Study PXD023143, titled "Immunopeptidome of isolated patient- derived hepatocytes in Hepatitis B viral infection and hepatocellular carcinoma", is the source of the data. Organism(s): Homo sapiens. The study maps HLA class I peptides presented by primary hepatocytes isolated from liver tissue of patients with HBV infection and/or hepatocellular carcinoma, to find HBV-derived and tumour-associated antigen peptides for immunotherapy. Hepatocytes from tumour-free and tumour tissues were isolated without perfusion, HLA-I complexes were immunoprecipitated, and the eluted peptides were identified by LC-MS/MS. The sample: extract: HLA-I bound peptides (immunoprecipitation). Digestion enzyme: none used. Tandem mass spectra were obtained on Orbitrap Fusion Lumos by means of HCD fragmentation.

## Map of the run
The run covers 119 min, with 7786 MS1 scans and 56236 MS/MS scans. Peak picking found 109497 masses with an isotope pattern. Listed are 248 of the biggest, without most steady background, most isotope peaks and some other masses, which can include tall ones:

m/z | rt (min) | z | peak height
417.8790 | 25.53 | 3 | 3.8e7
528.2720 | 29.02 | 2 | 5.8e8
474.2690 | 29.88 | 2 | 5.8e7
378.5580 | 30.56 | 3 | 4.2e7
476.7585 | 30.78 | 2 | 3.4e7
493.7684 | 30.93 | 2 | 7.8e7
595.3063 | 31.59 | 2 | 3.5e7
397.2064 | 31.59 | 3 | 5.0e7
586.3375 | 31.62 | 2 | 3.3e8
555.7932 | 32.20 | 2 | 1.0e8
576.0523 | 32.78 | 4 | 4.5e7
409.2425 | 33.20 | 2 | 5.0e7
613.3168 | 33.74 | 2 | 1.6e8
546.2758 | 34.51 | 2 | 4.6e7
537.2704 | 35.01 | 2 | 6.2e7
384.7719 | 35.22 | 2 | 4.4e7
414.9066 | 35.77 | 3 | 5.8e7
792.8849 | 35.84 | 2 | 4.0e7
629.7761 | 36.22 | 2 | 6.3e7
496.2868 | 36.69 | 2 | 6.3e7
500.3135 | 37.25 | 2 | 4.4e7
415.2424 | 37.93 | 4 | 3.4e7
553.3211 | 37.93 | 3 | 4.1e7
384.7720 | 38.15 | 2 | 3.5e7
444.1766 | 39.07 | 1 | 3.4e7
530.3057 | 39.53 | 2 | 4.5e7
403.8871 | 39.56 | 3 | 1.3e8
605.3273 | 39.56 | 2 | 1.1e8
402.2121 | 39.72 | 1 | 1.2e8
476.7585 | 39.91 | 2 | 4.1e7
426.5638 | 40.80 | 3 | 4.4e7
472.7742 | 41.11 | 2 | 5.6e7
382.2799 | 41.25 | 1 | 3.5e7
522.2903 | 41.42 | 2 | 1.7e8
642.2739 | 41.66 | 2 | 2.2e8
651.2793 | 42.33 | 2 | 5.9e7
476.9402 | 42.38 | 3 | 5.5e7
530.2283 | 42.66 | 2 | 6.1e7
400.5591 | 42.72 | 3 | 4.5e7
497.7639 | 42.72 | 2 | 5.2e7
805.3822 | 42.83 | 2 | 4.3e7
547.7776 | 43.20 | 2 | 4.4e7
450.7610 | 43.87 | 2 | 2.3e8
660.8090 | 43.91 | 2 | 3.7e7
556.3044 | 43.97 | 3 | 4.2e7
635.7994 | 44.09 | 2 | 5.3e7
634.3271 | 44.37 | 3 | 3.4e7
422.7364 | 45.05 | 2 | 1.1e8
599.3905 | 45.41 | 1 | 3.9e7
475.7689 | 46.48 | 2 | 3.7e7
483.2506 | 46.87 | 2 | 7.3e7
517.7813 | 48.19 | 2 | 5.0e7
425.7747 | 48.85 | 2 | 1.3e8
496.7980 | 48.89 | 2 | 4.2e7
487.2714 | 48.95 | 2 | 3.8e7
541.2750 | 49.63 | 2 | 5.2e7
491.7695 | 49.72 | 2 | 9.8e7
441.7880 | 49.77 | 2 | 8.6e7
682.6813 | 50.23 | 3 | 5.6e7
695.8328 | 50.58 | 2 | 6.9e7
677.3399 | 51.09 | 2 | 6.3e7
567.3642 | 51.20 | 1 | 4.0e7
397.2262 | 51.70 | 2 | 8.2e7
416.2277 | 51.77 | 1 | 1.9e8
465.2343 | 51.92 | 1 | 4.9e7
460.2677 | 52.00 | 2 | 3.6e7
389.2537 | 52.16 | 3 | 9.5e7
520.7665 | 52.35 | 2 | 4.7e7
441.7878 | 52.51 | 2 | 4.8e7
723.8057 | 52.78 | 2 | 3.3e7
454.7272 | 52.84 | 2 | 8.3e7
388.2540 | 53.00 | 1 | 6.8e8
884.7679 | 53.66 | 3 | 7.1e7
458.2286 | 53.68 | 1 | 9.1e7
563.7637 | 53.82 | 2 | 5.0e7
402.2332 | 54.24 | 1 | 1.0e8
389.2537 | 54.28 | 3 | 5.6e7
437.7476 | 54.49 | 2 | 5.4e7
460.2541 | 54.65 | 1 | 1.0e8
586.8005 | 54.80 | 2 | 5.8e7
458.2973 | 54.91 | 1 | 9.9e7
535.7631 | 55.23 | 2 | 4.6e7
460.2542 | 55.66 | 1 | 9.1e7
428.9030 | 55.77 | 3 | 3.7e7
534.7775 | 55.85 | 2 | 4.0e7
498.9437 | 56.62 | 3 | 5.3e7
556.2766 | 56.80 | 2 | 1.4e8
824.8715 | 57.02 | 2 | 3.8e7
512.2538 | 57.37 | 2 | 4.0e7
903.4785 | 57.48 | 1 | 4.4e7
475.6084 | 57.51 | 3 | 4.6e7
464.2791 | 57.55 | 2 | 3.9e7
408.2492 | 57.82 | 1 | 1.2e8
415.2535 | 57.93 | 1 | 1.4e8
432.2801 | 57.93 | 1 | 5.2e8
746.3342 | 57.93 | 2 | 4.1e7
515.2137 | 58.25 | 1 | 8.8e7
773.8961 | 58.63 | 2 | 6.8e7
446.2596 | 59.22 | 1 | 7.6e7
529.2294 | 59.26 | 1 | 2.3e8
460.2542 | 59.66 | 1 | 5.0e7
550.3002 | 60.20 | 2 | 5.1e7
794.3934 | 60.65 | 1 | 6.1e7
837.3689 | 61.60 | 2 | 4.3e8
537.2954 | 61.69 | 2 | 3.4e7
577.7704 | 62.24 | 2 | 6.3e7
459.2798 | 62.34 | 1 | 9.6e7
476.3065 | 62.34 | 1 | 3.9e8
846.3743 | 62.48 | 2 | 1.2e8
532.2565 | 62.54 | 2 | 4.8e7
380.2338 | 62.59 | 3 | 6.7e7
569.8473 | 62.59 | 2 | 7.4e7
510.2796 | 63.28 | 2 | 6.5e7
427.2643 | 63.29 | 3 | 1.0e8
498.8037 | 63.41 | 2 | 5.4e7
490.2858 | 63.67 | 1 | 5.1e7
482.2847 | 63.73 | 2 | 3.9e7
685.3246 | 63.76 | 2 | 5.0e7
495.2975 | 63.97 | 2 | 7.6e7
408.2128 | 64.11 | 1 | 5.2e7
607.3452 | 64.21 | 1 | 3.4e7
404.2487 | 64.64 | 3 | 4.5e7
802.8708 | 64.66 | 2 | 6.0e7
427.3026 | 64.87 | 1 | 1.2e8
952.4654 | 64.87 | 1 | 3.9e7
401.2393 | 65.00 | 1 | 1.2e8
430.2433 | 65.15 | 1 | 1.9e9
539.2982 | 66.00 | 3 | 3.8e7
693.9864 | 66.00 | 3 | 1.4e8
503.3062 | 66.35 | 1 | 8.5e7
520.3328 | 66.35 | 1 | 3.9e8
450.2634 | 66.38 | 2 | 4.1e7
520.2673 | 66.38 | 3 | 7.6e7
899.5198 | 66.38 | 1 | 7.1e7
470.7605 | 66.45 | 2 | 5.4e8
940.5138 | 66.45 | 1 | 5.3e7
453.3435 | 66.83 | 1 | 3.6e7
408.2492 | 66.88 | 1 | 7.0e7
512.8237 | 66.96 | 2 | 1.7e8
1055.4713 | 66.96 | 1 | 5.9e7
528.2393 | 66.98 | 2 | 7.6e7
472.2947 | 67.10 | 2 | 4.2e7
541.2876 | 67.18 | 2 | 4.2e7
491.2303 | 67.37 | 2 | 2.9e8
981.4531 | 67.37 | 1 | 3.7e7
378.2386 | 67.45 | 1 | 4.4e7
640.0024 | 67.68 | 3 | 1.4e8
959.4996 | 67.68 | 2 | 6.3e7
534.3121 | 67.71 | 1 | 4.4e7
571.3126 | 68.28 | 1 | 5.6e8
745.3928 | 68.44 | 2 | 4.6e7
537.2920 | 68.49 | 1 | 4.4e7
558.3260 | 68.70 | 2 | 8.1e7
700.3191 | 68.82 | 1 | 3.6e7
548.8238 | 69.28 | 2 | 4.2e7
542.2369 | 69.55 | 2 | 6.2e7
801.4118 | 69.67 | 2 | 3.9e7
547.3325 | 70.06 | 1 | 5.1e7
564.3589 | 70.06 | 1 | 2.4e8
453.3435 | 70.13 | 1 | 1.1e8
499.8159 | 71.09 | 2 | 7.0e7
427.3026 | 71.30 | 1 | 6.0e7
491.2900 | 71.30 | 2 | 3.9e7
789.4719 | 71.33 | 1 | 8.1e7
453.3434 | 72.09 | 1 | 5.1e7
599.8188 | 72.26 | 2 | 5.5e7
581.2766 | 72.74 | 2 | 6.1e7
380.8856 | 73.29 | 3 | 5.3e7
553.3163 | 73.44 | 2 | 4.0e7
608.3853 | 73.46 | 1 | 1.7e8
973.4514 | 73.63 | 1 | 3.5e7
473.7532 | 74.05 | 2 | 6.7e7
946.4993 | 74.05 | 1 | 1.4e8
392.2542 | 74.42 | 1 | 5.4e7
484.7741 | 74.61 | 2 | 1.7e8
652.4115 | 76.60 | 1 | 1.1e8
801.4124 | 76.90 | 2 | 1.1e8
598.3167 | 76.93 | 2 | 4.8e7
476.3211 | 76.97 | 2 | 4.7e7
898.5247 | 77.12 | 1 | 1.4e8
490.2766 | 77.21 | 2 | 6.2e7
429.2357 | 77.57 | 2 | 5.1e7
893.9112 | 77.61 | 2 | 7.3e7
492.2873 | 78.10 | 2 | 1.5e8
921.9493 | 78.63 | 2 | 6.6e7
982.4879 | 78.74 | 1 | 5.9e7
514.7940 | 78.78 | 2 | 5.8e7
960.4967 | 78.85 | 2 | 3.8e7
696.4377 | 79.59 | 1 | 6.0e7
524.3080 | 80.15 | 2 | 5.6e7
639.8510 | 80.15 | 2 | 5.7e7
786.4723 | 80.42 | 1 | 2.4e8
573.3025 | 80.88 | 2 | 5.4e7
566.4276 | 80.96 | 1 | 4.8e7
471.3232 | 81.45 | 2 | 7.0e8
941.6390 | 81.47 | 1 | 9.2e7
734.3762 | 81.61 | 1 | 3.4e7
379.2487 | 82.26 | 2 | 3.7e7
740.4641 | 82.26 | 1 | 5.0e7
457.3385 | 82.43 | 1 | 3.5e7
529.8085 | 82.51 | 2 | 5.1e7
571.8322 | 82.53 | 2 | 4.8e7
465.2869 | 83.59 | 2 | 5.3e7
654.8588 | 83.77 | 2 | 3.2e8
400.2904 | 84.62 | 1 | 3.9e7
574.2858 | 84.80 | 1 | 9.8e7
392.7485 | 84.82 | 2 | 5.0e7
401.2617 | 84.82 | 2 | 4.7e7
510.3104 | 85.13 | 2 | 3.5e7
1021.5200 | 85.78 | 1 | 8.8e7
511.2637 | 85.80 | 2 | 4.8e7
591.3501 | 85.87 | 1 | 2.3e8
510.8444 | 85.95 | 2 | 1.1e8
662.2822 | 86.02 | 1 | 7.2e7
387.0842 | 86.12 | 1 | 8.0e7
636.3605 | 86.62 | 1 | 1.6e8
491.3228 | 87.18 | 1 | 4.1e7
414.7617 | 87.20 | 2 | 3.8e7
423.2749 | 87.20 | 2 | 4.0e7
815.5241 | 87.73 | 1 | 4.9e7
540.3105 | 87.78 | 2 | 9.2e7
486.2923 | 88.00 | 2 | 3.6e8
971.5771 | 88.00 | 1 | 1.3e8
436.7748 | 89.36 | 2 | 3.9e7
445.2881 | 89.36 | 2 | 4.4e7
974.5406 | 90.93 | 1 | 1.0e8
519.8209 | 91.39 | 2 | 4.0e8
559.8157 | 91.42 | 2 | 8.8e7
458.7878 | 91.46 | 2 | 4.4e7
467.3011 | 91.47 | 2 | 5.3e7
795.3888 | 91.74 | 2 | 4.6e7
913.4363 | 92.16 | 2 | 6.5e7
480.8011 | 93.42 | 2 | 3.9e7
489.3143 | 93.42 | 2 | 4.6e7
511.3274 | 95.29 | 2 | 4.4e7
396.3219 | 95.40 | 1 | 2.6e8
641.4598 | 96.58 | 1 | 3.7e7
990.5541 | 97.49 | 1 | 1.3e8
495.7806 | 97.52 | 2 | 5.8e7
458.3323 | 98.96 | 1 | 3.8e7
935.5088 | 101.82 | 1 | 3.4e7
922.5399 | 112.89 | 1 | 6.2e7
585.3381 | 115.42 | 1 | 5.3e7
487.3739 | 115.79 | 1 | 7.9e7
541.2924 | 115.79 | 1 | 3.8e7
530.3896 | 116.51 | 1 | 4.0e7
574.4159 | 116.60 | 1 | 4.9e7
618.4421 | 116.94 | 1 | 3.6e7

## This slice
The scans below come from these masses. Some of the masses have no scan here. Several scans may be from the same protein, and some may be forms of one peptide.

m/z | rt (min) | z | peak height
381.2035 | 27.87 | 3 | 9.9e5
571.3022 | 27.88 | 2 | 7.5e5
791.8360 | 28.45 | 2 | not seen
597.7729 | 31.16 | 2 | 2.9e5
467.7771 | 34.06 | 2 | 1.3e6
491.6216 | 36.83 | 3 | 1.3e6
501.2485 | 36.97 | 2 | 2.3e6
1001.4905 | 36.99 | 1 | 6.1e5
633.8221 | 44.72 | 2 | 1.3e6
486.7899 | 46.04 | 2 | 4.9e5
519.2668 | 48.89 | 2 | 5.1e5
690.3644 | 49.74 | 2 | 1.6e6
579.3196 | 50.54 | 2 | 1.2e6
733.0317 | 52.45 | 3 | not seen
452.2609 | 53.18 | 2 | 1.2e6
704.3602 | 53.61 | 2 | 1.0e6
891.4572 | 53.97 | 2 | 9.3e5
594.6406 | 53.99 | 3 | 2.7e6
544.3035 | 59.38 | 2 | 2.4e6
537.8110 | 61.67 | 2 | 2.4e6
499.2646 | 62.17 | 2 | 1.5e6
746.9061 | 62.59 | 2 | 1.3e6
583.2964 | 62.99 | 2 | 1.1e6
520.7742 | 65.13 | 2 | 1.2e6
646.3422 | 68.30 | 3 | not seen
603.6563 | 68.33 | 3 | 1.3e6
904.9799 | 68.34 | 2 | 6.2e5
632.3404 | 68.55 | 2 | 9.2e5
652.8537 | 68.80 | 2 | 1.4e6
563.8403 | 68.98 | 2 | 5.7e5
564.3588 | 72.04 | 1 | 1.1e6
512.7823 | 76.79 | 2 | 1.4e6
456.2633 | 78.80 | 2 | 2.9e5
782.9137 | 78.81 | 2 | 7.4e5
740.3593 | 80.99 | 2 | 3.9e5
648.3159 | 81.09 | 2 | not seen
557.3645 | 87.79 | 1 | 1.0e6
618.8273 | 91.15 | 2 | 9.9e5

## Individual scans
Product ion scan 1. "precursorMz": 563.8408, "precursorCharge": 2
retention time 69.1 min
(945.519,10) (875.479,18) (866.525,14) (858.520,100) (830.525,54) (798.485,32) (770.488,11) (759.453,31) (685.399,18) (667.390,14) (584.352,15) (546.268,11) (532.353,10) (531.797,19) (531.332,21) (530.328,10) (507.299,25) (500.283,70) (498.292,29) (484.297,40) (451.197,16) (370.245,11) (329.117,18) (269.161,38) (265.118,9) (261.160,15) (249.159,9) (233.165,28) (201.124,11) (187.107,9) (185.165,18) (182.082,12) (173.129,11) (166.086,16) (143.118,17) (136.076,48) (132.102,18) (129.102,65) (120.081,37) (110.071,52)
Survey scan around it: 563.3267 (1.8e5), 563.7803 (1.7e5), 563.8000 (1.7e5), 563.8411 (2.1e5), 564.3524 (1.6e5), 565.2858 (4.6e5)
Peak assignments: 132.102 y1 +L, 269.161 y2 +H, 866.525 y7, 261.160 b2 +FL, 759.453 b6, 858.520 b7 +V, 498.292 b8++ +H, 233.165 a2, 830.525 a7, 110.071 Imm-H, 120.081 Imm-F
First choice: FLTRLQVHL (high)
Protein: Dual E2 ubiquitin-conjugating enzyme/E3 ubiquitin-protein ligase BIRC6 (BIRC6, Q9NR09)

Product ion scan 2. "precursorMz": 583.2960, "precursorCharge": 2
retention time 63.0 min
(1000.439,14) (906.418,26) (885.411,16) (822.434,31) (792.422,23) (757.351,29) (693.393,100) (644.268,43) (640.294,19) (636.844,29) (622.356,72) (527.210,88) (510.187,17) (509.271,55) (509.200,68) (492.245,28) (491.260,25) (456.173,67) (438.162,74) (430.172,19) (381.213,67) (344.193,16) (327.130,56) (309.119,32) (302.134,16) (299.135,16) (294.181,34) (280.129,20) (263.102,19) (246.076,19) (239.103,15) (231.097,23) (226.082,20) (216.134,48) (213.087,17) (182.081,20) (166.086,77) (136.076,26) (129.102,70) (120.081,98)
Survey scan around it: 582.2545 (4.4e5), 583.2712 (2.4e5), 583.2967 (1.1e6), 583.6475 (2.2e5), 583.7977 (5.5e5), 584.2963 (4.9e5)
Peak assignments: 166.086 y1 +F, 294.181 y2 +K, 381.213 y3 +S, 509.271 y4 +Q, 622.356 y5 +L, 693.393 y6 +A, 822.434 y7 +E, 491.260 y4-H2O, 492.245 y4-NH3, 226.082 b2-NH3, 327.130 b3-NH3, 456.173 b4-NH3, 527.210 b5-NH3, 640.294 b6-NH3, 213.087 int(TE-H2O), 216.134 int(SK), 231.097 int(TE), 302.134 int(TEA), 344.193 int(QSK), 120.081 Imm-F
First choice: QNTEALQSKF (high)
Protein: 2,4-dienoyl-CoA reductase [(3E)-enoyl-CoA-producing], mitochondrial (DECR1, Q16698)

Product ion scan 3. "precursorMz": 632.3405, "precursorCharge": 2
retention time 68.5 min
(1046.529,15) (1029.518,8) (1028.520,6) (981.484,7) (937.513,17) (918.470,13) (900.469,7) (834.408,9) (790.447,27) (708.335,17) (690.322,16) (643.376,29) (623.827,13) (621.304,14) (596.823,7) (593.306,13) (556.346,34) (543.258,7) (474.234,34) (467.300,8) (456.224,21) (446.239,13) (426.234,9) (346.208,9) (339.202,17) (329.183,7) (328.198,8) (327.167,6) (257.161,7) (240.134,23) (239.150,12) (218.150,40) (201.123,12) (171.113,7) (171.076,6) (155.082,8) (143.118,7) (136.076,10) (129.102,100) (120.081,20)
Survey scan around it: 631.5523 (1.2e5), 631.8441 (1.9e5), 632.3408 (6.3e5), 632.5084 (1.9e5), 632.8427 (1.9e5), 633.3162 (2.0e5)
Peak assignments: 218.150 y2 +KA, 346.208 y3 +Q, 556.346 y5 +PL, 643.376 y6 +S, 790.447 y7 +F, 937.513 y8 +F, 327.167 b3 +(-17.03)-QSK, 474.234 b4 +F, 621.304 b5 +F, 708.335 b6 +S, 918.470 b8 +PL, 1046.529 b9 +Q, 201.123 y2-NH3, 328.198 y3-H2O, 329.183 y3-NH3, 456.224 b4-H2O, 690.322 b6-H2O, 900.469 b8-H2O, 1028.520 b9-H2O, 171.076 a2, 446.239 a4, 593.306 a5, 623.827 precursor-NH3++, 257.161 int(QK), 339.202 int(PLQ), 426.234 int(SPLQ), 467.300 int(PLQK), 120.081 Imm-F, 1029.518 b9-H2O isotope
First choice: (-17.03)-QSKFFSPLQKA (high)
Protein: 2,4-dienoyl-CoA reductase [(3E)-enoyl-CoA-producing], mitochondrial (DECR1, Q16698)

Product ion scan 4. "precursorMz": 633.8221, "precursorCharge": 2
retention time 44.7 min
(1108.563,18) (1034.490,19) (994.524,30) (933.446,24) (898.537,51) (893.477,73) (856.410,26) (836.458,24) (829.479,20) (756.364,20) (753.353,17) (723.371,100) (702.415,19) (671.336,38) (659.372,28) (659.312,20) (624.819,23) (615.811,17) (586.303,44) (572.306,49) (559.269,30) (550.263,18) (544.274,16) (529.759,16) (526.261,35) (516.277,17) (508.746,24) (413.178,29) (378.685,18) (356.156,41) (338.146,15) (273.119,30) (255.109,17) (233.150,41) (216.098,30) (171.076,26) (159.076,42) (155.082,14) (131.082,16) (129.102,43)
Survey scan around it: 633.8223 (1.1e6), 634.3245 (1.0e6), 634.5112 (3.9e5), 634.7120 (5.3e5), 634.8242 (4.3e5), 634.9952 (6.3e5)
Peak assignments: 233.150 y2 +TL, 723.371 y7, 836.458 y8 +L, 893.477 y9 +G, 994.524 y10 +T, 1108.563 y12 +GG, 159.076 b2 +TG, 216.098 b3 +G, 273.119 b4 +G, 544.274 b7 +TGL, 933.446 b11, 1034.490 b12 +T, 659.372 y7-CH4SO, 829.479 y9-CH4SO, 255.109 b4-H2O, 356.156 b5-H2O, 413.178 b6-H2O, 526.261 b7-H2O, 508.746 b12-H2O++, 559.269 b13-H2O++, 131.082 a2, 516.277 a7, 624.819 precursor-H2O++
First choice: TGGGTGLGKGM(+15.99)TTL (high)
Protein: 2,4-dienoyl-CoA reductase [(3E)-enoyl-CoA-producing], mitochondrial (DECR1, Q16698)

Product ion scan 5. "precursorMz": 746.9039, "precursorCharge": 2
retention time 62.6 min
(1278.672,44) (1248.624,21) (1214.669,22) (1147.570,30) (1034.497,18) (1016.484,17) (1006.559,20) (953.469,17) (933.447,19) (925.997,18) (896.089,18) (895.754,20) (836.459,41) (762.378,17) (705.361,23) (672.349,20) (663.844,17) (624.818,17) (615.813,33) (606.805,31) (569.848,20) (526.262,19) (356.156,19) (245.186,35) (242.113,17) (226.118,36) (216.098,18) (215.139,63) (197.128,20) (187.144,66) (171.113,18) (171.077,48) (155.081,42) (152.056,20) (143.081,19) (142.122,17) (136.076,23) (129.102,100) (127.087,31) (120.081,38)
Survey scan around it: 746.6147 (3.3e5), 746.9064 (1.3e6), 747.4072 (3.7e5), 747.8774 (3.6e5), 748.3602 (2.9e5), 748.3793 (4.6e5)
Peak assignments: 245.186 y2 +LL, 836.459 y8, 1006.559 y10 +GL, 1278.672 y14, 215.139 b2 +IT, 1147.570 b13, 1248.624 b14 +T, 624.818 b14++, 1214.669 y14-CH4SO, 197.128 b2-H2O, 526.262 b7-H2O, 615.813 b14-H2O++, 672.349 b15-H2O++, 187.144 a2, 216.098 int(TGG)
First choice: ITGGGTGLGKGM(+15.99)TTLL (fairly high)
Protein: 2,4-dienoyl-CoA reductase [(3E)-enoyl-CoA-producing], mitochondrial (DECR1, Q16698)

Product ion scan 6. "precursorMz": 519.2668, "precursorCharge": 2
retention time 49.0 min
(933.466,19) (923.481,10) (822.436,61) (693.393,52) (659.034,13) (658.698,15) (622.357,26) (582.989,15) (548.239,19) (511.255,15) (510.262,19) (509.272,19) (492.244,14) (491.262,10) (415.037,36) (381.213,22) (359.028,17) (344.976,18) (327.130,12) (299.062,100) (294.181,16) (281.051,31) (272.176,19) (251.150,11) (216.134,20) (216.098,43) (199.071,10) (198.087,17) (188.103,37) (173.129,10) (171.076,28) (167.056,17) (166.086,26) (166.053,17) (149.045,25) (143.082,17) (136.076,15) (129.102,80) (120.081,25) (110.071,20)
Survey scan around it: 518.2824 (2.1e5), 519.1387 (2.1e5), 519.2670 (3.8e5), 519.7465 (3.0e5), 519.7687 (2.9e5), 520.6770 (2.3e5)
Relative to scan 2, the neutral mass is about 128.06 Da lighter. Shared peaks include scan 2's y1, y2, y3, y4, y5, y6 and y7.
Peak assignments: 166.086 y1 +F, 294.181 y2 +K, 381.213 y3 +S, 509.272 y4 +Q, 622.357 y5 +L, 693.393 y6 +A, 822.436 y7 +E, 923.481 y8 +T, 216.098 b2 +NT, 491.262 y4-H2O, 492.244 y4-NH3, 198.087 b2-H2O, 199.071 b2-NH3, 327.130 b3-H2O, 511.255 b5-H2O, 188.103 a2, 510.262 precursor-H2O++, 216.134 int(SK), 120.081 Imm-F
First choice: NTEALQSKF (high)
Protein: 2,4-dienoyl-CoA reductase [(3E)-enoyl-CoA-producing], mitochondrial (DECR1, Q16698)

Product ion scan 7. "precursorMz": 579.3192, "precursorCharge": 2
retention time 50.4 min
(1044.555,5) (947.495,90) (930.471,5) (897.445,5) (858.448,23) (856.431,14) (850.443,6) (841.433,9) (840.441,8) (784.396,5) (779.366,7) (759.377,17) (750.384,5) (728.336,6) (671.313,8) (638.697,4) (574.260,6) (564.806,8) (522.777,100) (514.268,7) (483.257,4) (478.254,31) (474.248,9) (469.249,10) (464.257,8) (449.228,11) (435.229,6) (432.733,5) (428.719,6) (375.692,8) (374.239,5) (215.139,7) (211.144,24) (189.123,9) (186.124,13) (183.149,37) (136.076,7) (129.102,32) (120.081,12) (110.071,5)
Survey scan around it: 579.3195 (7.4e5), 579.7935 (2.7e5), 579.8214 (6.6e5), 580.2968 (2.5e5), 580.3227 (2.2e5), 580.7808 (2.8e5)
Peak assignments: 189.123 y2 +VA, 374.239 y4 +GK, 850.443 y8, 947.495 y9 +P, 474.248 y9++, 1044.555 y10 +P, 522.777 y10++, 211.144 b2 +LP, 784.396 b7, 930.471 y9-NH3, 514.268 y10-NH3++, 183.149 a2, 186.124 int(GK), 574.260 int(PNSFQ), 671.313 int(PPNSFQ), 120.081 Imm-F
First choice: LPPNSFQGKVA (high)
Protein: 2,4-dienoyl-CoA reductase [(3E)-enoyl-CoA-producing], mitochondrial (DECR1, Q16698)

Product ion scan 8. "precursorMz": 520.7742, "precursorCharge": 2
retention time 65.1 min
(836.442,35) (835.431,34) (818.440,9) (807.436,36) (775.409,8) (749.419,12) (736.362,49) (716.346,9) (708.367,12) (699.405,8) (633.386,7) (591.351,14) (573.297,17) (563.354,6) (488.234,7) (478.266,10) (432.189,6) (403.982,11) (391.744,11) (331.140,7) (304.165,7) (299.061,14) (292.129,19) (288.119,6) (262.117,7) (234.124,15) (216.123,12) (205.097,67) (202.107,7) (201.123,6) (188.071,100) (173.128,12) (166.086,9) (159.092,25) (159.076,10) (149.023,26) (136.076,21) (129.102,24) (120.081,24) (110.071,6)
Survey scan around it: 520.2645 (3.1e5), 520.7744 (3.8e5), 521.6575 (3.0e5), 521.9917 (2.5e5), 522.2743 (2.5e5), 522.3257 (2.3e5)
Peak assignments: 205.097 y1 +W, 292.129 y2 +S, 478.266 b4, 591.351 b5 +I, 749.419 b7 +TG, 331.140 y3-H2O, 432.189 y4-H2O, 818.440 b8-H2O, 563.354 a5, 136.076 Imm-Y, 159.092 Imm-W
First choice: KSYVITGSW (high)
Protein: Rab GTPase-activating protein 1 (RABGAP1, Q9Y3P9)

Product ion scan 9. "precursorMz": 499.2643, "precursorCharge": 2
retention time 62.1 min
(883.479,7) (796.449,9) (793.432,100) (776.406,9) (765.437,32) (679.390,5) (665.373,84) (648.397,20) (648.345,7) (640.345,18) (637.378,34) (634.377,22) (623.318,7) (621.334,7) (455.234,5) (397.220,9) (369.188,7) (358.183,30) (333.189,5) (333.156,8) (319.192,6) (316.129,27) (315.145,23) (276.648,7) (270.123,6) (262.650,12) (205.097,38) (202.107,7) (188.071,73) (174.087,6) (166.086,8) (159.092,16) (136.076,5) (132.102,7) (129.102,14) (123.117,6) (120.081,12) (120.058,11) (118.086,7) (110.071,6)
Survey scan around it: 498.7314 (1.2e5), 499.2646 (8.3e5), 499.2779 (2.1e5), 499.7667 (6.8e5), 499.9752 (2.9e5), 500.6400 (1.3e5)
Peak assignments: 205.097 y1 +W, 333.156 y2 +Q, 640.345 y5 +PPL, 796.449 y6 +R, 883.479 y7 +S, 358.183 b3 +NSR, 455.234 b4 +P, 276.648 b5++ +P, 665.373 b6 +L, 333.189 b6++, 793.432 b7 +Q, 397.220 b7++, 315.145 y2-H2O, 316.129 y2-NH3, 623.318 y5-NH3, 648.345 b6-NH3, 776.406 b7-NH3, 174.087 a2, 637.378 a6, 765.437 a7, 159.092 Imm-W
First choice: NSRPPLQW (high)
Protein: ADP-ribosylhydrolase ARH1 (ADPRH, P54922)

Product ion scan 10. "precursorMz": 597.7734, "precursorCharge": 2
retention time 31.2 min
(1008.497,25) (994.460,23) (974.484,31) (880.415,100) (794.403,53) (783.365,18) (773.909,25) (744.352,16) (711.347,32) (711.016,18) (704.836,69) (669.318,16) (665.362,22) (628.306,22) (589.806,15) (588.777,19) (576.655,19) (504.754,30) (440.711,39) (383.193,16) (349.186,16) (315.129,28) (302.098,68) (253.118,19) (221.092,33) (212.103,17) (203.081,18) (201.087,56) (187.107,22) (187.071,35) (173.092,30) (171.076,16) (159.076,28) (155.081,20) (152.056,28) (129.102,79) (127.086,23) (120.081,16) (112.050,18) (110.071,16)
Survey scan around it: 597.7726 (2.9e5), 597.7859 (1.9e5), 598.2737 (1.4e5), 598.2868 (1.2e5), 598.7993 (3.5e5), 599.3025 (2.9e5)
Peak assignments: 253.118 y2 +SF, 669.318 y6, 783.365 y7 +N, 880.415 y8 +P, 440.711 y8++, 994.460 y9 +N, 201.087 b2 +AE, 315.129 b3 +N, 173.092 a2, 628.306 int(PNSNSK), 120.081 Imm-F
First choice: AENPNSNSKSF (high)
Protein: Receptor-type tyrosine-protein phosphatase beta (PTPRB, P23467)

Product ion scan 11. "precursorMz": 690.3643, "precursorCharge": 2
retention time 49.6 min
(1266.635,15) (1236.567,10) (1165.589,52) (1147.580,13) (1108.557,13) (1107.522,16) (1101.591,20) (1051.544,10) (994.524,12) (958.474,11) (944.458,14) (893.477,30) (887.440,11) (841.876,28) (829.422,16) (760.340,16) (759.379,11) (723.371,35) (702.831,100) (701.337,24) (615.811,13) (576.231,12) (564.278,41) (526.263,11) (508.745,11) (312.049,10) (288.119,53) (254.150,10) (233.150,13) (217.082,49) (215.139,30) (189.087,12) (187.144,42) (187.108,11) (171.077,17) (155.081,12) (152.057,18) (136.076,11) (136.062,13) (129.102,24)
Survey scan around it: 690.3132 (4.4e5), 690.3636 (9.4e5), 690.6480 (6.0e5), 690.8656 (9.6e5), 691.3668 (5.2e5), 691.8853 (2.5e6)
Compared with scan 5, the neutral mass is about 113.08 Da lighter. The peaks in common include that scan's b2 and b13. Moved by the same mass: scan 5's y8 to 723.371 (y7 here), y10 to 893.477 (y9 here), y14 to 1165.589 (y13 here).
Peak assignments: 233.150 y2 +TL, 723.371 y7, 893.477 y9 +GL, 994.524 y10 +T, 1051.544 y11 +G, 1108.557 y12 +G, 1165.589 y13 +G, 1266.635 y14 +T, 215.139 b2 +IT, 1147.580 b13, 1101.591 y13-CH4SO, 254.150 b3-H2O, 526.263 b7-H2O, 615.811 b14-H2O++, 187.144 a2
First choice: ITGGGTGLGKGM(+15.99)TTL (high)
Protein: 2,4-dienoyl-CoA reductase [(3E)-enoyl-CoA-producing], mitochondrial (DECR1, Q16698)

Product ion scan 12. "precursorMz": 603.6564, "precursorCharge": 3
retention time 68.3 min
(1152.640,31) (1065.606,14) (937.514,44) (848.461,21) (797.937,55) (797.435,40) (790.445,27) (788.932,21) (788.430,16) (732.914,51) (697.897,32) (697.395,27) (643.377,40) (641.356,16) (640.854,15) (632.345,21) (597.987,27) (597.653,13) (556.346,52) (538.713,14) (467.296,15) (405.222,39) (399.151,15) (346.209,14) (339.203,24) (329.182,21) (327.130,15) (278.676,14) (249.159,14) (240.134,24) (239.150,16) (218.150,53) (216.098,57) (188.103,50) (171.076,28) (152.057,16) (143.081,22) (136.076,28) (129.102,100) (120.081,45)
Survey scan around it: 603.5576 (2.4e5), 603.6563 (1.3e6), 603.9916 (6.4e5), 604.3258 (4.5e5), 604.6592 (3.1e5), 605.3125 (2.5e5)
Relative to scan 6, the neutral mass is about 771.43 Da heavier. The peaks in common include scan 6's b2. Shifted by that mass: scan 6's y1 to 937.514 (y8 here), y2 to 1065.606 (y9 here), y3 to 1152.640 (y10 here).
Peak assignments: 218.150 y2 +KA, 346.209 y3 +Q, 556.346 y5 +PL, 278.676 y5++, 643.377 y6 +S, 790.445 y7 +F, 937.514 y8 +F, 1065.606 y9 +K, 1152.640 y10 +S, 640.854 y11++ +Q, 697.395 y12++ +L, 732.914 y13++ +A, 797.435 y14++ +E, 216.098 b2 +NT, 329.182 y3-NH3, 632.345 y11-NH3++, 788.430 y14-H2O++, 327.130 b3-H2O, 399.151 b4-NH3, 188.103 a2, 597.653 precursor-H2O+++, 339.203 int(PLQ), 467.296 int(PLQK), 120.081 Imm-F, 597.987 precursor-H2O+++ isotope, 641.356 y11++ isotope, 697.897 y12++ isotope, 788.932 y14-H2O++ isotope, 797.937 y14++ isotope
First choice: NTEALQSKFFSPLQKA (high)
Protein: 2,4-dienoyl-CoA reductase [(3E)-enoyl-CoA-producing], mitochondrial (DECR1, Q16698)

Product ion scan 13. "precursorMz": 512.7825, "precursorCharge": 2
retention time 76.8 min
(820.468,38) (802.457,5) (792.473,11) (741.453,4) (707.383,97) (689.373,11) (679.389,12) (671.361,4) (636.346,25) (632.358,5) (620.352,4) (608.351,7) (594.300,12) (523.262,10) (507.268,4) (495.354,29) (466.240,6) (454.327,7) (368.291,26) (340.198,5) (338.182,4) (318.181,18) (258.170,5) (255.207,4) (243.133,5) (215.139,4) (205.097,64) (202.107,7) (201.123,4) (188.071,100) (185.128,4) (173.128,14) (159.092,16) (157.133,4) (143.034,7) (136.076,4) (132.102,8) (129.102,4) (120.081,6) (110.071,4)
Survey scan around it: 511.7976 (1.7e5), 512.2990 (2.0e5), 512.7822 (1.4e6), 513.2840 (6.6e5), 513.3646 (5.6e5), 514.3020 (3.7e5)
Peak assignments: 205.097 y1 +W, 318.181 y2 +L, 201.123 b2 +LS, 338.182 b3 +H, 466.240 b5 +GA, 523.262 b6 +G, 636.346 b7 +L, 707.383 b8 +A, 820.468 b9 +L, 689.373 b8-H2O, 802.457 b9-H2O, 173.128 a2, 608.351 a7, 679.389 a8, 792.473 a9, 157.133 int(LA-CO), 185.128 int(LA), 110.071 Imm-H, 159.092 Imm-W
First choice: LSHGAGLALW (high)
Protein: Receptor-type tyrosine-protein phosphatase beta (PTPRB, P23467)

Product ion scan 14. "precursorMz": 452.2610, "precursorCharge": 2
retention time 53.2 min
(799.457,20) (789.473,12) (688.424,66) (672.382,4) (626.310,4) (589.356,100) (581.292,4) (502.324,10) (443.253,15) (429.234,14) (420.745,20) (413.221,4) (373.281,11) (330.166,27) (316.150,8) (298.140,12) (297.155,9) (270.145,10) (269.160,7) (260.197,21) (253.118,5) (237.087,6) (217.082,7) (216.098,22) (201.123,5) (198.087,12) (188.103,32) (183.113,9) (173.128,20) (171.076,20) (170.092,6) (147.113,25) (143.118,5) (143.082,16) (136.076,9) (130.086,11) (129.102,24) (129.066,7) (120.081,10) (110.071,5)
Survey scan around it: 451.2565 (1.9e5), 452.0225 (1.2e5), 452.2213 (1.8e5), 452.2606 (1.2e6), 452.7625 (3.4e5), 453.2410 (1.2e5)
Peak assignments: 147.113 y1 +K, 260.197 y2 +I, 373.281 y3 +L, 502.324 y4 +E, 589.356 y5 +S, 688.424 y6 +V, 789.473 y7 +T, 216.098 b2 +NT, 129.102 y1-H2O, 130.086 y1-NH3, 198.087 b2-H2O, 297.155 b3-H2O, 298.140 b3-NH3, 626.310 b6-H2O, 188.103 a2, 443.253 precursor-H2O++, 173.128 int(TV-CO), 183.113 int(TV-H2O), 201.123 int(TV), 217.082 int(SE), 316.150 int(VSE), 330.166 int(SEL), 429.234 int(VSEL)
First choice: NTVSELIK (high)
Protein: 2,4-dienoyl-CoA reductase [(3E)-enoyl-CoA-producing], mitochondrial (DECR1, Q16698)

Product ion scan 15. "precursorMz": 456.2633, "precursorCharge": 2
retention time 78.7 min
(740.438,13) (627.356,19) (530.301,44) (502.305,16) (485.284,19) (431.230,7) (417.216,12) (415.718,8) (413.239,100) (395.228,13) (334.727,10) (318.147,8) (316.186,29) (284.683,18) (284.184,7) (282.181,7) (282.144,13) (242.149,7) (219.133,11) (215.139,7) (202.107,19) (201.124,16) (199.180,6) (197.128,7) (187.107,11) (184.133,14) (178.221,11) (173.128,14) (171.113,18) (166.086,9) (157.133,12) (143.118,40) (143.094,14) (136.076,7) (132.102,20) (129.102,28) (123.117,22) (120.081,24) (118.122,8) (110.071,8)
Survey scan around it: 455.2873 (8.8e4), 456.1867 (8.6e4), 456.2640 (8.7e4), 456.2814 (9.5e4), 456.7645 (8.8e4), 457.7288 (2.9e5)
Peak assignments: 132.102 y1 +L, 219.133 y2 +S, 316.186 y3 +P, 413.239 y4 +P, 171.113 b2 +GL, 201.124 y2-H2O, 395.228 y4-H2O, 143.118 a2, 282.144 int(PPS)
First choice: GLLSQPPSL (fairly high); else SGALGLPPSL (very low)
More than one peptide fits the precursor and some of the fragments.
Protein: Serpin A11 (SERPINA11, Q86U17)

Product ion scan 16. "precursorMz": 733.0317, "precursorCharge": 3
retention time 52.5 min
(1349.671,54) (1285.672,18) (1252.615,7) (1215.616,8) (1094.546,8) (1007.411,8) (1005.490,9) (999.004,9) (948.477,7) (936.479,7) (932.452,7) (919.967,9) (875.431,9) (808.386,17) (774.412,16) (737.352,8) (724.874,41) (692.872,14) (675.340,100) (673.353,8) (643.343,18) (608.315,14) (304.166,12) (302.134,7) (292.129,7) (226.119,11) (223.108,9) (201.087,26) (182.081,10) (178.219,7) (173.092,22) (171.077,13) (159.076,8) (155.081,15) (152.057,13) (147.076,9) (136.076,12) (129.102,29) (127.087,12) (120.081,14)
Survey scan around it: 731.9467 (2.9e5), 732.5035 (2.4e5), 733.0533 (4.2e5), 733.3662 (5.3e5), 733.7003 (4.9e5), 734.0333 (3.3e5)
Peak assignments: 737.352 y7, 808.386 y8 +A, 936.479 y9 +K, 1094.546 y11 +SA, 1252.615 y13 +SA, 1349.671 y14 +P, 675.340 y14++, 724.874 y15++ +V, 774.412 y16++ +V, 919.967 y19++ +SGF, 948.477 y20++ +G, 999.004 y21++ +T, 201.087 b2 +AE, 302.134 b3 +T, 129.102 y1-H2O, 673.353 y7-CH4SO, 1285.672 y14-CH4SO, 643.343 y14-CH4SO++, 692.872 y15-CH4SO++, 173.092 a2, 159.076 int(TG), 292.129 int(SGF), 304.166 int(GFV), 120.081 Imm-F
First choice: AETGSGFVVPSASAKAGVEAM(+15.99)SK (high)
Protein: 2,4-dienoyl-CoA reductase [(3E)-enoyl-CoA-producing], mitochondrial (DECR1, Q16698)

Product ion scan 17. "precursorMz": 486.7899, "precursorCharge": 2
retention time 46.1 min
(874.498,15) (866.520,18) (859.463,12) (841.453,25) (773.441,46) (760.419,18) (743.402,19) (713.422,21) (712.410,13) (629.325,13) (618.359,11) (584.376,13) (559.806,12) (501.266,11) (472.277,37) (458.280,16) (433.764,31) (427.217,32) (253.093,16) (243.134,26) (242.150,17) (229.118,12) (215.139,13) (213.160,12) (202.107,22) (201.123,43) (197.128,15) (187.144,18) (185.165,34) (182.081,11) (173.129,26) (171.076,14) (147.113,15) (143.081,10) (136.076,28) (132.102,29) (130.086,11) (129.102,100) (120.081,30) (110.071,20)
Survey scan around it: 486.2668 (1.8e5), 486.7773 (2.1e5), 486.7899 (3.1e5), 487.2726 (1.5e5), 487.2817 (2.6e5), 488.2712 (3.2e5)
Peak assignments: 132.102 y1 +I, 760.419 y7, 213.160 b2 +VL, 584.376 b6, 713.422 b7 +E, 242.150 y2-H2O, 243.134 y2-NH3, 185.165 a2
First choice: VLKATAEQI (fairly high)
Protein: 2,4-dienoyl-CoA reductase [(3E)-enoyl-CoA-producing], mitochondrial (DECR1, Q16698)

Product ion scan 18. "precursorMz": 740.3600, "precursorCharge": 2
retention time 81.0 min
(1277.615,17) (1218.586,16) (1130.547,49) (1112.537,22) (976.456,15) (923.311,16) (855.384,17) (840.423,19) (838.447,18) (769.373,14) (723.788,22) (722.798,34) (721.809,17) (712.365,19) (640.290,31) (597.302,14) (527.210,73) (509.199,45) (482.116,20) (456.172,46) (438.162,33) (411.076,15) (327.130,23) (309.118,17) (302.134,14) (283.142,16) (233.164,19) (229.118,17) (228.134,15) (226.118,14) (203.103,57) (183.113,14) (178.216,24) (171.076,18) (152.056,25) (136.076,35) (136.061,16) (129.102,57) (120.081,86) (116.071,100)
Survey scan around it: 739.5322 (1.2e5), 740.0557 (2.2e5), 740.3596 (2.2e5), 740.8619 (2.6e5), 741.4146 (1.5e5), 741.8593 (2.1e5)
Peak assignments: 116.071 y1 +P, 203.103 y2 +S, 712.365 y6, 840.423 y7 +Q, 327.130 b3 +(-17.03)-QNT, 456.172 b4 +E, 527.210 b5 +A, 640.290 b6 +L, 855.384 b8 +QS, 1130.547 b10 +KF, 1277.615 b11 +F, 309.118 b3-H2O, 438.162 b4-H2O, 509.199 b5-H2O, 1112.537 b10-H2O, 302.134 int(TEA), 120.081 Imm-F
First choice: (-17.03)-QNTEALQSKFFSP (high)
Protein: 2,4-dienoyl-CoA reductase [(3E)-enoyl-CoA-producing], mitochondrial (DECR1, Q16698)

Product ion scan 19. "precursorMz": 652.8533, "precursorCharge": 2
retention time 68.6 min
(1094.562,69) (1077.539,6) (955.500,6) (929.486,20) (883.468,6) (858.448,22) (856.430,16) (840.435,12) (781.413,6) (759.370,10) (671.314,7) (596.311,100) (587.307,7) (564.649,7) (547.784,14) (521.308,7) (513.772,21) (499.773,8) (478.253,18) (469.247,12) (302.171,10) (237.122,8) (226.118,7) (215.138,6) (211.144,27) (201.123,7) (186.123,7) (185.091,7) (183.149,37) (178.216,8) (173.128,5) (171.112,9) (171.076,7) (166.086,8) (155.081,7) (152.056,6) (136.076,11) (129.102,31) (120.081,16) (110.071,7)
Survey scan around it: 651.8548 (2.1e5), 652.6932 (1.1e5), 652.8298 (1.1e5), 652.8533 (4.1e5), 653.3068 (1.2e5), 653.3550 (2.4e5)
Against scan 7, this peptide measures about 147.07 Da heavier. Shared peaks include scan 7's b2. Moved by the same mass, divided by the ion's charge: that scan's y4 to 521.308 (y5 here), y9 to 1094.562 (y10 here), y9++ to 547.784 (y10++ here), y10++ to 596.311 (y11++ here).
Peak assignments: 166.086 y1 +F, 237.122 y2 +A, 521.308 y5 +GKV, 883.468 y8 +SFQ, 1094.562 y10 +PN, 547.784 y10++, 596.311 y11++ +P, 211.144 b2 +LP, 1077.539 y10-NH3, 587.307 y11-H2O++, 183.149 a2, 171.112 int(VA), 186.123 int(GK), 671.314 int(PPNSFQ), 120.081 Imm-F
First choice: LPPNSFQGKVAF (high)
Protein: 2,4-dienoyl-CoA reductase [(3E)-enoyl-CoA-producing], mitochondrial (DECR1, Q16698)

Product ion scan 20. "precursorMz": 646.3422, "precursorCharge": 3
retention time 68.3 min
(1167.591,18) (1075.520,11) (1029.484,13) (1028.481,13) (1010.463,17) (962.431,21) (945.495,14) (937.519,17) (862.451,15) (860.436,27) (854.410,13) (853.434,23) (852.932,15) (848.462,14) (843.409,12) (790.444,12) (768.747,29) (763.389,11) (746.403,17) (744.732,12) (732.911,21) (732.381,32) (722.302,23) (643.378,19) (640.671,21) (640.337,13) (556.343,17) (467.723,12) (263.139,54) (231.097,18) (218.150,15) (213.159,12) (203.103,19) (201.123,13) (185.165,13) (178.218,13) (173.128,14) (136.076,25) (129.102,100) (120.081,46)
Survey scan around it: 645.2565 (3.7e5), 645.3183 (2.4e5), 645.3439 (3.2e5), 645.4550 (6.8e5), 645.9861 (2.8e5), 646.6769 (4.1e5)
Against scan 12, the neutral mass is about 128.06 Da heavier. Recurring here: that scan's y2, y5, y6, y7, y8 and y13++.
Peak assignments: 218.150 y2 +KA, 556.343 y5 +PLQ, 643.378 y6 +S, 790.444 y7 +F, 937.519 y8 +F, 732.911 y13++, 860.436 b15++, 201.123 y2-NH3, 640.337 precursor-H2O+++, 640.671 precursor-NH3+++, 120.081 Imm-F
First choice: QNTEALQSKFFSPLQKA (fairly high)
Protein: 2,4-dienoyl-CoA reductase [(3E)-enoyl-CoA-producing], mitochondrial (DECR1, Q16698)

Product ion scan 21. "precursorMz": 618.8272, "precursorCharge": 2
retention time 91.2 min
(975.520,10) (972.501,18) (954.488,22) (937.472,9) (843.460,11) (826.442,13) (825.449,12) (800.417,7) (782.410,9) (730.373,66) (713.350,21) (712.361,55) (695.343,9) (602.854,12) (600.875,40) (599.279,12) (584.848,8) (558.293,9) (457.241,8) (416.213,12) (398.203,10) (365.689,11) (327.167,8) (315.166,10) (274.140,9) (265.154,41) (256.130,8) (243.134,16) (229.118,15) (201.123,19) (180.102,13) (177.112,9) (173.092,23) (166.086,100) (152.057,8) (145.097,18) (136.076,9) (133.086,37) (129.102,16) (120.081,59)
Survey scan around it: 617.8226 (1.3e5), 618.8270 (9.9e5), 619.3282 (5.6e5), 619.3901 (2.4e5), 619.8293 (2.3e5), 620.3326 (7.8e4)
Peak assignments: 166.086 y1 +F, 265.154 y2 +V, 173.092 b2 +TA, 274.140 b3 +T, 416.213 b5 +AA, 730.373 b8 +SNL, 843.460 b9 +I, 972.501 b10 +E, 256.130 b3-H2O, 327.167 b4-H2O, 398.203 b5-H2O, 599.279 b7-H2O, 712.361 b8-H2O, 713.350 b8-NH3, 825.449 b9-H2O, 954.488 b10-H2O, 145.097 a2, 201.123 int(EV-CO), 229.118 int(EV), 243.134 int(IE), 315.166 int(SNL), 120.081 Imm-F
First choice: TATAASNLIEVF (high)
Protein: NADH-ubiquinone oxidoreductase 75 kDa subunit, mitochondrial (NDUFS1, P28331)

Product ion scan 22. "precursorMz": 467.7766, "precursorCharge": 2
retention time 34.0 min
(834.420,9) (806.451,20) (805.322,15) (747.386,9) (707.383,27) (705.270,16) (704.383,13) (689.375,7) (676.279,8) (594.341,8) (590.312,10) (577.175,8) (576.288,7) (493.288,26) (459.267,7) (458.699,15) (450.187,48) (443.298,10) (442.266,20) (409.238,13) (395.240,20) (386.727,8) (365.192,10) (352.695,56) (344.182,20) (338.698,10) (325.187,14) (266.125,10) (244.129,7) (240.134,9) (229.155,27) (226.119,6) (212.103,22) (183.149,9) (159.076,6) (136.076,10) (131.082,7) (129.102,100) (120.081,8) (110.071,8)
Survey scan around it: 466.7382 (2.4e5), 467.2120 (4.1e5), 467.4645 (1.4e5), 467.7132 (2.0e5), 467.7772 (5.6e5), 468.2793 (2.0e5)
Peak assignments: 442.266 y4, 707.383 y7 +AGH, 806.451 y8 +V, 493.288 b5, 704.383 b7 +PN, 352.695 b7++, 409.238 b8++ +I, 344.182 b7-NH3++, 459.267 precursor-NH3++, 266.125 int(AGH), 325.187 int(PNI), 365.192 int(VAGH), 110.071 Imm-H
First choice: KVAGHPNIV (high)
Protein: 2,4-dienoyl-CoA reductase [(3E)-enoyl-CoA-producing], mitochondrial (DECR1, Q16698)

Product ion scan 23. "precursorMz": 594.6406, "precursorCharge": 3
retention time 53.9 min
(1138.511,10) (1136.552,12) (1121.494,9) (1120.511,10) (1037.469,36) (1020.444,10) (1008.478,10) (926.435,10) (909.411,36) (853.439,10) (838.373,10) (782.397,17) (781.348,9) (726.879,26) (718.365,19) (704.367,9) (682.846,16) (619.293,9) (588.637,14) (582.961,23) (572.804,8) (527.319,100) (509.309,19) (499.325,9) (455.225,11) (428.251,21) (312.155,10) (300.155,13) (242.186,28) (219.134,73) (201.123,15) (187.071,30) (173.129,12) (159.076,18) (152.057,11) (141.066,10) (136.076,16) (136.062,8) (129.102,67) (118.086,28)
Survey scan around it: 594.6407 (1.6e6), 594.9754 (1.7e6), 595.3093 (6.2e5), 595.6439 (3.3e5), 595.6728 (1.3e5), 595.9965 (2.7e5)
Peak assignments: 118.086 y1 +V, 219.134 y2 +T, 187.071 b2 +GE, 300.155 b3 +L, 428.251 b4 +K, 527.319 b5 +V, 853.439 b8 +PND, 572.804 b10++ +KY, 682.846 b12++ +YG, 718.365 b13++ +A, 782.397 b14++ +Q, 201.123 y2-H2O, 619.293 y11-H2O++, 509.309 b5-H2O, 159.076 a2, 499.325 a5, 588.637 precursor-H2O+++, 242.186 int(LK), 455.225 int(PNDK), 781.348 int(PNDKYY), 136.076 Imm-Y
First choice: GELKVPNDKYYGAQTV (high)
Protein: Fumarate hydratase, mitochondrial (FH, P07954)

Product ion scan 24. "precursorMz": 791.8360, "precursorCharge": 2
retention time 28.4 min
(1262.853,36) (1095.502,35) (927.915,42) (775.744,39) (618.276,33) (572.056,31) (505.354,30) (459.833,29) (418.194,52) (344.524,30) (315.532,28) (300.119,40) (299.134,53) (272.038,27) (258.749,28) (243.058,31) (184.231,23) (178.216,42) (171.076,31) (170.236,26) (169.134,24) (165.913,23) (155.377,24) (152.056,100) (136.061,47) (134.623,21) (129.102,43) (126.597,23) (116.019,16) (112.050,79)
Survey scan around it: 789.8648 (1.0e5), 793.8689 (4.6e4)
Peak assignments: none
First choice: no reliable match

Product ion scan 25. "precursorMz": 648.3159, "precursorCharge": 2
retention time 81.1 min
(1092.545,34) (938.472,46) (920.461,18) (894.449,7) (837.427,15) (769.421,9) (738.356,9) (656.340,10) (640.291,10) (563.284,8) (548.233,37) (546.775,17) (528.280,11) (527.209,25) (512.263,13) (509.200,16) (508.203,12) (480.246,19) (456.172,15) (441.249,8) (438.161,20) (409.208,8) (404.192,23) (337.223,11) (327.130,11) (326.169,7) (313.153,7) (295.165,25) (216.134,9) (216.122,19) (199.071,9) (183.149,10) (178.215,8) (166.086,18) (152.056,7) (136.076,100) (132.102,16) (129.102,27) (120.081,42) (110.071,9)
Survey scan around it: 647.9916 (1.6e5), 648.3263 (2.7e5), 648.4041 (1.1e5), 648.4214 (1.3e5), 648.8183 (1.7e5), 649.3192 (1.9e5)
Relative to scan 18, the neutral mass is about 184.09 Da lighter. The peaks in common include scan 18's b3, b4, b5 and b6. Shifted by that mass: that scan's y6 to 528.280 (y4 here), y7 to 656.340 (y5 here).
Peak assignments: 166.086 y1 +F, 313.153 y2 +F, 441.249 y3 +K, 528.280 y4 +S, 656.340 y5 +Q, 769.421 y6 +L, 327.130 b3 +(-17.03)-QNT, 456.172 b4 +E, 527.209 b5 +A, 640.291 b6 +L, 438.161 b4-H2O, 509.200 b5-H2O, 120.081 Imm-F
First choice: (-17.03)-QNTEALQSKFF (high)
Protein: 2,4-dienoyl-CoA reductase [(3E)-enoyl-CoA-producing], mitochondrial (DECR1, Q16698)

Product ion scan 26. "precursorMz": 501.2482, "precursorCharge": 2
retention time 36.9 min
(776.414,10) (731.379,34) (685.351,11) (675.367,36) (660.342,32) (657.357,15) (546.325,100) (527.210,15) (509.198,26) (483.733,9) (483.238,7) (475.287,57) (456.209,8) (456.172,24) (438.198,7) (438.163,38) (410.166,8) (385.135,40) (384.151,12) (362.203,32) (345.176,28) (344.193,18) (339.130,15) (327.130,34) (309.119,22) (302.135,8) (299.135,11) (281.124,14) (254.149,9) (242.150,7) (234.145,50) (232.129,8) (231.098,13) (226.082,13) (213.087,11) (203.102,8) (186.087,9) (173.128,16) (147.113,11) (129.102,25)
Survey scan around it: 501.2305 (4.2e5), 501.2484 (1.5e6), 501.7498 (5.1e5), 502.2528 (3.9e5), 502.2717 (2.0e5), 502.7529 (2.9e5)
Relative to scan 25, this peptide measures about 294.14 Da lighter. Recurring here: scan 25's b3, b4 and b5. Moved by the same mass: scan 25's y3 to 147.113 (y1 here), y4 to 234.145 (y2 here), y5 to 362.203 (y3 here), y6 to 475.287 (y4 here).
Peak assignments: 147.113 y1 +K, 234.145 y2 +S, 362.203 y3 +Q, 475.287 y4 +L, 546.325 y5 +A, 675.367 y6 +E, 776.414 y7 +T, 226.082 b2 +(-17.03)-QN, 327.130 b3 +T, 456.172 b4 +E, 527.210 b5 +A, 129.102 y1-H2O, 344.193 y3-H2O, 345.176 y3-NH3, 657.357 y6-H2O, 309.119 b3-H2O, 438.163 b4-H2O, 509.198 b5-H2O, 299.135 a3, 203.102 int(TE-CO), 213.087 int(TE-H2O), 231.098 int(TE), 242.150 int(LQ), 302.135 int(TEA)
First choice: (-17.03)-QNTEALQSK (high)
Protein: 2,4-dienoyl-CoA reductase [(3E)-enoyl-CoA-producing], mitochondrial (DECR1, Q16698)

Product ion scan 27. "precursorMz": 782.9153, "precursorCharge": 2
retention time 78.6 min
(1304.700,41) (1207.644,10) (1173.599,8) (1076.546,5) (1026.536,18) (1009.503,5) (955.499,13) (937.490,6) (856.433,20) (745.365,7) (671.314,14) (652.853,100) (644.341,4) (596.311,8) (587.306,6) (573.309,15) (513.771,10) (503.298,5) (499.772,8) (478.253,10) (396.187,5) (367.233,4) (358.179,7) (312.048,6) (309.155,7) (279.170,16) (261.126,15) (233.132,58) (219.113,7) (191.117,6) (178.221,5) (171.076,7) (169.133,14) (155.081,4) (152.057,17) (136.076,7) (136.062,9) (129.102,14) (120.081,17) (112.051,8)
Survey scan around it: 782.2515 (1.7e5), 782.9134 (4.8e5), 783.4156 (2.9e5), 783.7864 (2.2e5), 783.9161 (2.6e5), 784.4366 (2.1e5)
Peak assignments: 279.170 y2 +FI, 1207.644 y11, 1304.700 y12 +P, 652.853 y12++, 261.126 b2 +M(+15.99)L, 358.179 b3 +P, 644.341 y12-NH3++, 233.132 a2, 191.117 int(AF-CO), 219.113 int(AF), 309.155 int(PPN), 396.187 int(PPNS), 671.314 int(PPNSFQ), 120.081 Imm-F
First choice: M(+15.99)LPPNSFQGKVAFI (low)
Protein: 2,4-dienoyl-CoA reductase [(3E)-enoyl-CoA-producing], mitochondrial (DECR1, Q16698), if the peptide is right

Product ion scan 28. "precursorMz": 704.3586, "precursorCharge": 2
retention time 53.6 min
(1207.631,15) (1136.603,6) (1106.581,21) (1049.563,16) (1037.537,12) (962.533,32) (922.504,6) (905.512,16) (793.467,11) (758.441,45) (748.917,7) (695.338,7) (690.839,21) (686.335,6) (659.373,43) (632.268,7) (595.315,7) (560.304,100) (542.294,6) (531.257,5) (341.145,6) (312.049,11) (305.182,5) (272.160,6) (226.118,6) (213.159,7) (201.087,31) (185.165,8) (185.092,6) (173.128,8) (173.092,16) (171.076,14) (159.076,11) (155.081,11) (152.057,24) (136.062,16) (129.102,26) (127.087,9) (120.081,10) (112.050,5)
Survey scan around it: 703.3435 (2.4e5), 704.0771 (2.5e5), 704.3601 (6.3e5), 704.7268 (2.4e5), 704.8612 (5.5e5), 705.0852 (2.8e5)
Relative to scan 16, the neutral mass is about 789.37 Da lighter. Shared peaks include that scan's b2. Moved by the same mass: that scan's y11 to 305.182 (y3 here), y14 to 560.304 (y6 here).
Peak assignments: 305.182 y3 +SAK, 560.304 y6 +PSA, 659.373 y7 +V, 758.441 y8 +V, 905.512 y9 +F, 962.533 y10 +G, 1049.563 y11 +S, 1106.581 y12 +G, 1207.631 y13 +T, 201.087 b2 +AE, 129.102 y1-H2O, 542.294 y6-H2O, 595.315 y13-H2O++, 341.145 b4-H2O, 632.268 b7-H2O, 173.092 a2, 159.076 int(TG), 185.092 int(PS), 120.081 Imm-F
First choice: AETGSGFVVPSASAK (high)
Protein: 2,4-dienoyl-CoA reductase [(3E)-enoyl-CoA-producing], mitochondrial (DECR1, Q16698)

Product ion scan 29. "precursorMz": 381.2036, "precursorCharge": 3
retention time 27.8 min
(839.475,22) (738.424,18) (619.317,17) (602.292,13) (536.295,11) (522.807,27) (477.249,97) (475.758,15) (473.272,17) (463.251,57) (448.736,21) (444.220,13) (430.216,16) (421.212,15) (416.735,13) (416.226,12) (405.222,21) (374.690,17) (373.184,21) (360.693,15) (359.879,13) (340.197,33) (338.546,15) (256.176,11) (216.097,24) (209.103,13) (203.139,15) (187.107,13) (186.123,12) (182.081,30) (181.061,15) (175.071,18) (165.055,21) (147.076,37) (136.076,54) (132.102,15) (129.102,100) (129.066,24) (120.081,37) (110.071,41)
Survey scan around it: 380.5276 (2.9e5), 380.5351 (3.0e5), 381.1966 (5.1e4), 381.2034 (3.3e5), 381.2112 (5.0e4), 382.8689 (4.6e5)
Peak assignments: 132.102 y1 +I, 203.139 y2 +A, 340.197 y3 +H, 738.424 y7, 839.475 y8 +T, 175.071 b2 +SS, 475.758 y9-NH3++, 147.076 a2, 110.071 Imm-H
First choice: SSQTGNKVHAI (high)
Protein: 2,4-dienoyl-CoA reductase [(3E)-enoyl-CoA-producing], mitochondrial (DECR1, Q16698)

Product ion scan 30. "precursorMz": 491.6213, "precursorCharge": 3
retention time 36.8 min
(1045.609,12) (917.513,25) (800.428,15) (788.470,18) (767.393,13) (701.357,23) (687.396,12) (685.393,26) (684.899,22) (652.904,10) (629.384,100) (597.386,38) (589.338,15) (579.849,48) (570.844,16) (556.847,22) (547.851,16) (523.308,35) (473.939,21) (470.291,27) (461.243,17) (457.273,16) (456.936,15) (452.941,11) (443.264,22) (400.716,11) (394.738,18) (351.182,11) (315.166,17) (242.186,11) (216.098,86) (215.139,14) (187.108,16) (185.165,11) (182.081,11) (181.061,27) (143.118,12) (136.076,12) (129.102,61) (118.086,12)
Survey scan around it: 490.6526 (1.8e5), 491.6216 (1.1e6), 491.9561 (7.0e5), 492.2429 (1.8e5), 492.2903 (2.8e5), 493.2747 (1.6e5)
Peak assignments: 118.086 y1 +V, 461.243 y4 +PM(+15.99)V, 589.338 y5 +K, 788.470 y7 +AK, 394.738 y7++, 917.513 y8 +E, 1045.609 y9 +K, 523.308 y9++, 579.849 y10++ +L, 629.384 y11++ +V, 216.098 b2 +SQ, 315.166 b3 +V, 685.393 b6 +LKE, 547.851 y10-CH4SO++, 570.844 y10-H2O++, 597.386 y11-CH4SO++, 684.899 y12-NH3++, 470.291 precursor-CH4SO+++, 242.186 int(LK)
First choice: SQVLKEAKKPM(+15.99)VV (high)
Protein: NADH-ubiquinone oxidoreductase 75 kDa subunit, mitochondrial (NDUFS1, P28331)

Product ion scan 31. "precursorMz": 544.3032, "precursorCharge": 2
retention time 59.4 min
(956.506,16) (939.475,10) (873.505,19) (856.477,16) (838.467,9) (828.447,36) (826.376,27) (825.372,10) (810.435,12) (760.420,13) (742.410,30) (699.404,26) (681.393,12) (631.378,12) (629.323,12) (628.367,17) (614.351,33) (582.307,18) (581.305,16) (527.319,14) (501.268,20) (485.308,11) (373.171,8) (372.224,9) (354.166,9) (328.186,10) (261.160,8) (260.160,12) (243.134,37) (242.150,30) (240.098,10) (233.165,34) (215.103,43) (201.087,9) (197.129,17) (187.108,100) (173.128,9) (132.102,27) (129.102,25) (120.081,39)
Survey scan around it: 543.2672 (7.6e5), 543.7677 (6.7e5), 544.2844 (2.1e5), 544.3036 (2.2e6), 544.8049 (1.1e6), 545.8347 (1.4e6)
Against scan 17, this peptide measures about 115.03 Da heavier. Shared peaks include scan 17's y1 and y7. Moved by the same mass: that scan's b2 to 328.186 (b3 here), b6 to 699.404 (b7 here), b7 to 828.447 (b8 here).
Peak assignments: 132.102 y1 +I, 260.160 y2 +Q, 760.420 y7, 873.505 y8 +L, 215.103 b2 +DV, 328.186 b3 +L, 527.319 b5 +KA, 628.367 b6 +T, 699.404 b7 +A, 828.447 b8 +E, 956.506 b9 +Q, 242.150 y2-H2O, 243.134 y2-NH3, 742.410 y7-H2O, 856.477 y8-NH3, 681.393 b7-H2O, 810.435 b8-H2O, 939.475 b9-NH3, 187.108 a2, 201.087 int(AE), 372.224 int(KATA), 373.171 int(ATAE)
First choice: DVLKATAEQI (high)
Protein: 2,4-dienoyl-CoA reductase [(3E)-enoyl-CoA-producing], mitochondrial (DECR1, Q16698)

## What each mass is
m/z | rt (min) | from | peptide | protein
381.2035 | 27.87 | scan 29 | SSQTGNKVHAI | DECR1
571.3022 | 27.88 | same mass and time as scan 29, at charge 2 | SSQTGNKVHAI | DECR1
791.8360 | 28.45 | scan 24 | no label | -
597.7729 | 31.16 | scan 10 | AENPNSNSKSF | PTPRB
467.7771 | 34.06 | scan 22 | KVAGHPNIV | DECR1
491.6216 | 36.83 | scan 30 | SQVLKEAKKPM(+15.99)VV | NDUFS1
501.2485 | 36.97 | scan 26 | (-17.03)-QNTEALQSK | DECR1
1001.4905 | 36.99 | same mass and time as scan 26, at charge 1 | (-17.03)-QNTEALQSK | DECR1
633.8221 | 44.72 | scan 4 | TGGGTGLGKGM(+15.99)TTL | DECR1
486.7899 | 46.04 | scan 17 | VLKATAEQI | DECR1
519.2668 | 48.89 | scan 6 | NTEALQSKF | DECR1
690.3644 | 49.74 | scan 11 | ITGGGTGLGKGM(+15.99)TTL | DECR1
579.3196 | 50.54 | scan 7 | LPPNSFQGKVA | DECR1
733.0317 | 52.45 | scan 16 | AETGSGFVVPSASAKAGVEAM(+15.99)SK | DECR1
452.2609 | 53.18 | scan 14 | NTVSELIK | DECR1
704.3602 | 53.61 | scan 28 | AETGSGFVVPSASAK | DECR1
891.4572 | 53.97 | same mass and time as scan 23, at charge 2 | GELKVPNDKYYGAQTV | FH
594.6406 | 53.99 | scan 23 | GELKVPNDKYYGAQTV | FH
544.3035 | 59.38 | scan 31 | DVLKATAEQI | DECR1
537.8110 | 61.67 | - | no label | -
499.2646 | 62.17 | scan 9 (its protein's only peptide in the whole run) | NSRPPLQW | ADPRH (rests on one peptide)
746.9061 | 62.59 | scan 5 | ITGGGTGLGKGM(+15.99)TTLL | DECR1
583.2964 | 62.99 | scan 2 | QNTEALQSKF | DECR1
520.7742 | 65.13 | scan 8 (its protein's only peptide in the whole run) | KSYVITGSW | RABGAP1 (rests on one peptide)
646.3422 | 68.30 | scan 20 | QNTEALQSKFFSPLQKA | DECR1
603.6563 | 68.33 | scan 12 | NTEALQSKFFSPLQKA | DECR1
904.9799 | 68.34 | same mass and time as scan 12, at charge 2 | NTEALQSKFFSPLQKA | DECR1
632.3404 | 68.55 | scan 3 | (-17.03)-QSKFFSPLQKA | DECR1
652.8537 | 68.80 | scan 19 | LPPNSFQGKVAF | DECR1
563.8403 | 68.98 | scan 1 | FLTRLQVHL | BIRC6
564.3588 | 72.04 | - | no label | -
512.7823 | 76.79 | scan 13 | LSHGAGLALW | PTPRB
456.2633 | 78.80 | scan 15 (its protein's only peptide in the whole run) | GLLSQPPSL | SERPINA11 (rests on one peptide)
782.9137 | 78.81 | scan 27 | M(+15.99)LPPNSFQGKVAFI (uncertain) | DECR1, if the peptide is right
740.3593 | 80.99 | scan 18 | (-17.03)-QNTEALQSKFFSP | DECR1
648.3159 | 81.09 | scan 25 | (-17.03)-QNTEALQSKFF | DECR1
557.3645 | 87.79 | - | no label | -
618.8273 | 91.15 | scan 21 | TATAASNLIEVF | NDUFS1

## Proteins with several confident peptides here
- Scans 2, 3, 4, 5, 6, 7, 11, 12, 14, 16, 17, 18, 19, 20, 22, 25, 26, 28, 29 and 31: 20 peptides of 2,4-dienoyl-CoA reductase [(3E)-enoyl-CoA-producing], mitochondrial (DECR1, Q16698). These scans cover residues 34-50, 52-79, 94-114, 126-141 and 200-222 of its 335 residues. Scan 27 may belong here too.
- Scans 10 and 13: 2 peptides of Receptor-type tyrosine-protein phosphatase beta (PTPRB, P23467). These scans cover residues 2-11 and 1534-1544 of its 1997 residues.
- Scans 21 and 30: 2 peptides of NADH-ubiquinone oxidoreductase 75 kDa subunit, mitochondrial (NDUFS1, P28331). These scans cover residues 24-35 and 463-475 of its 727 residues.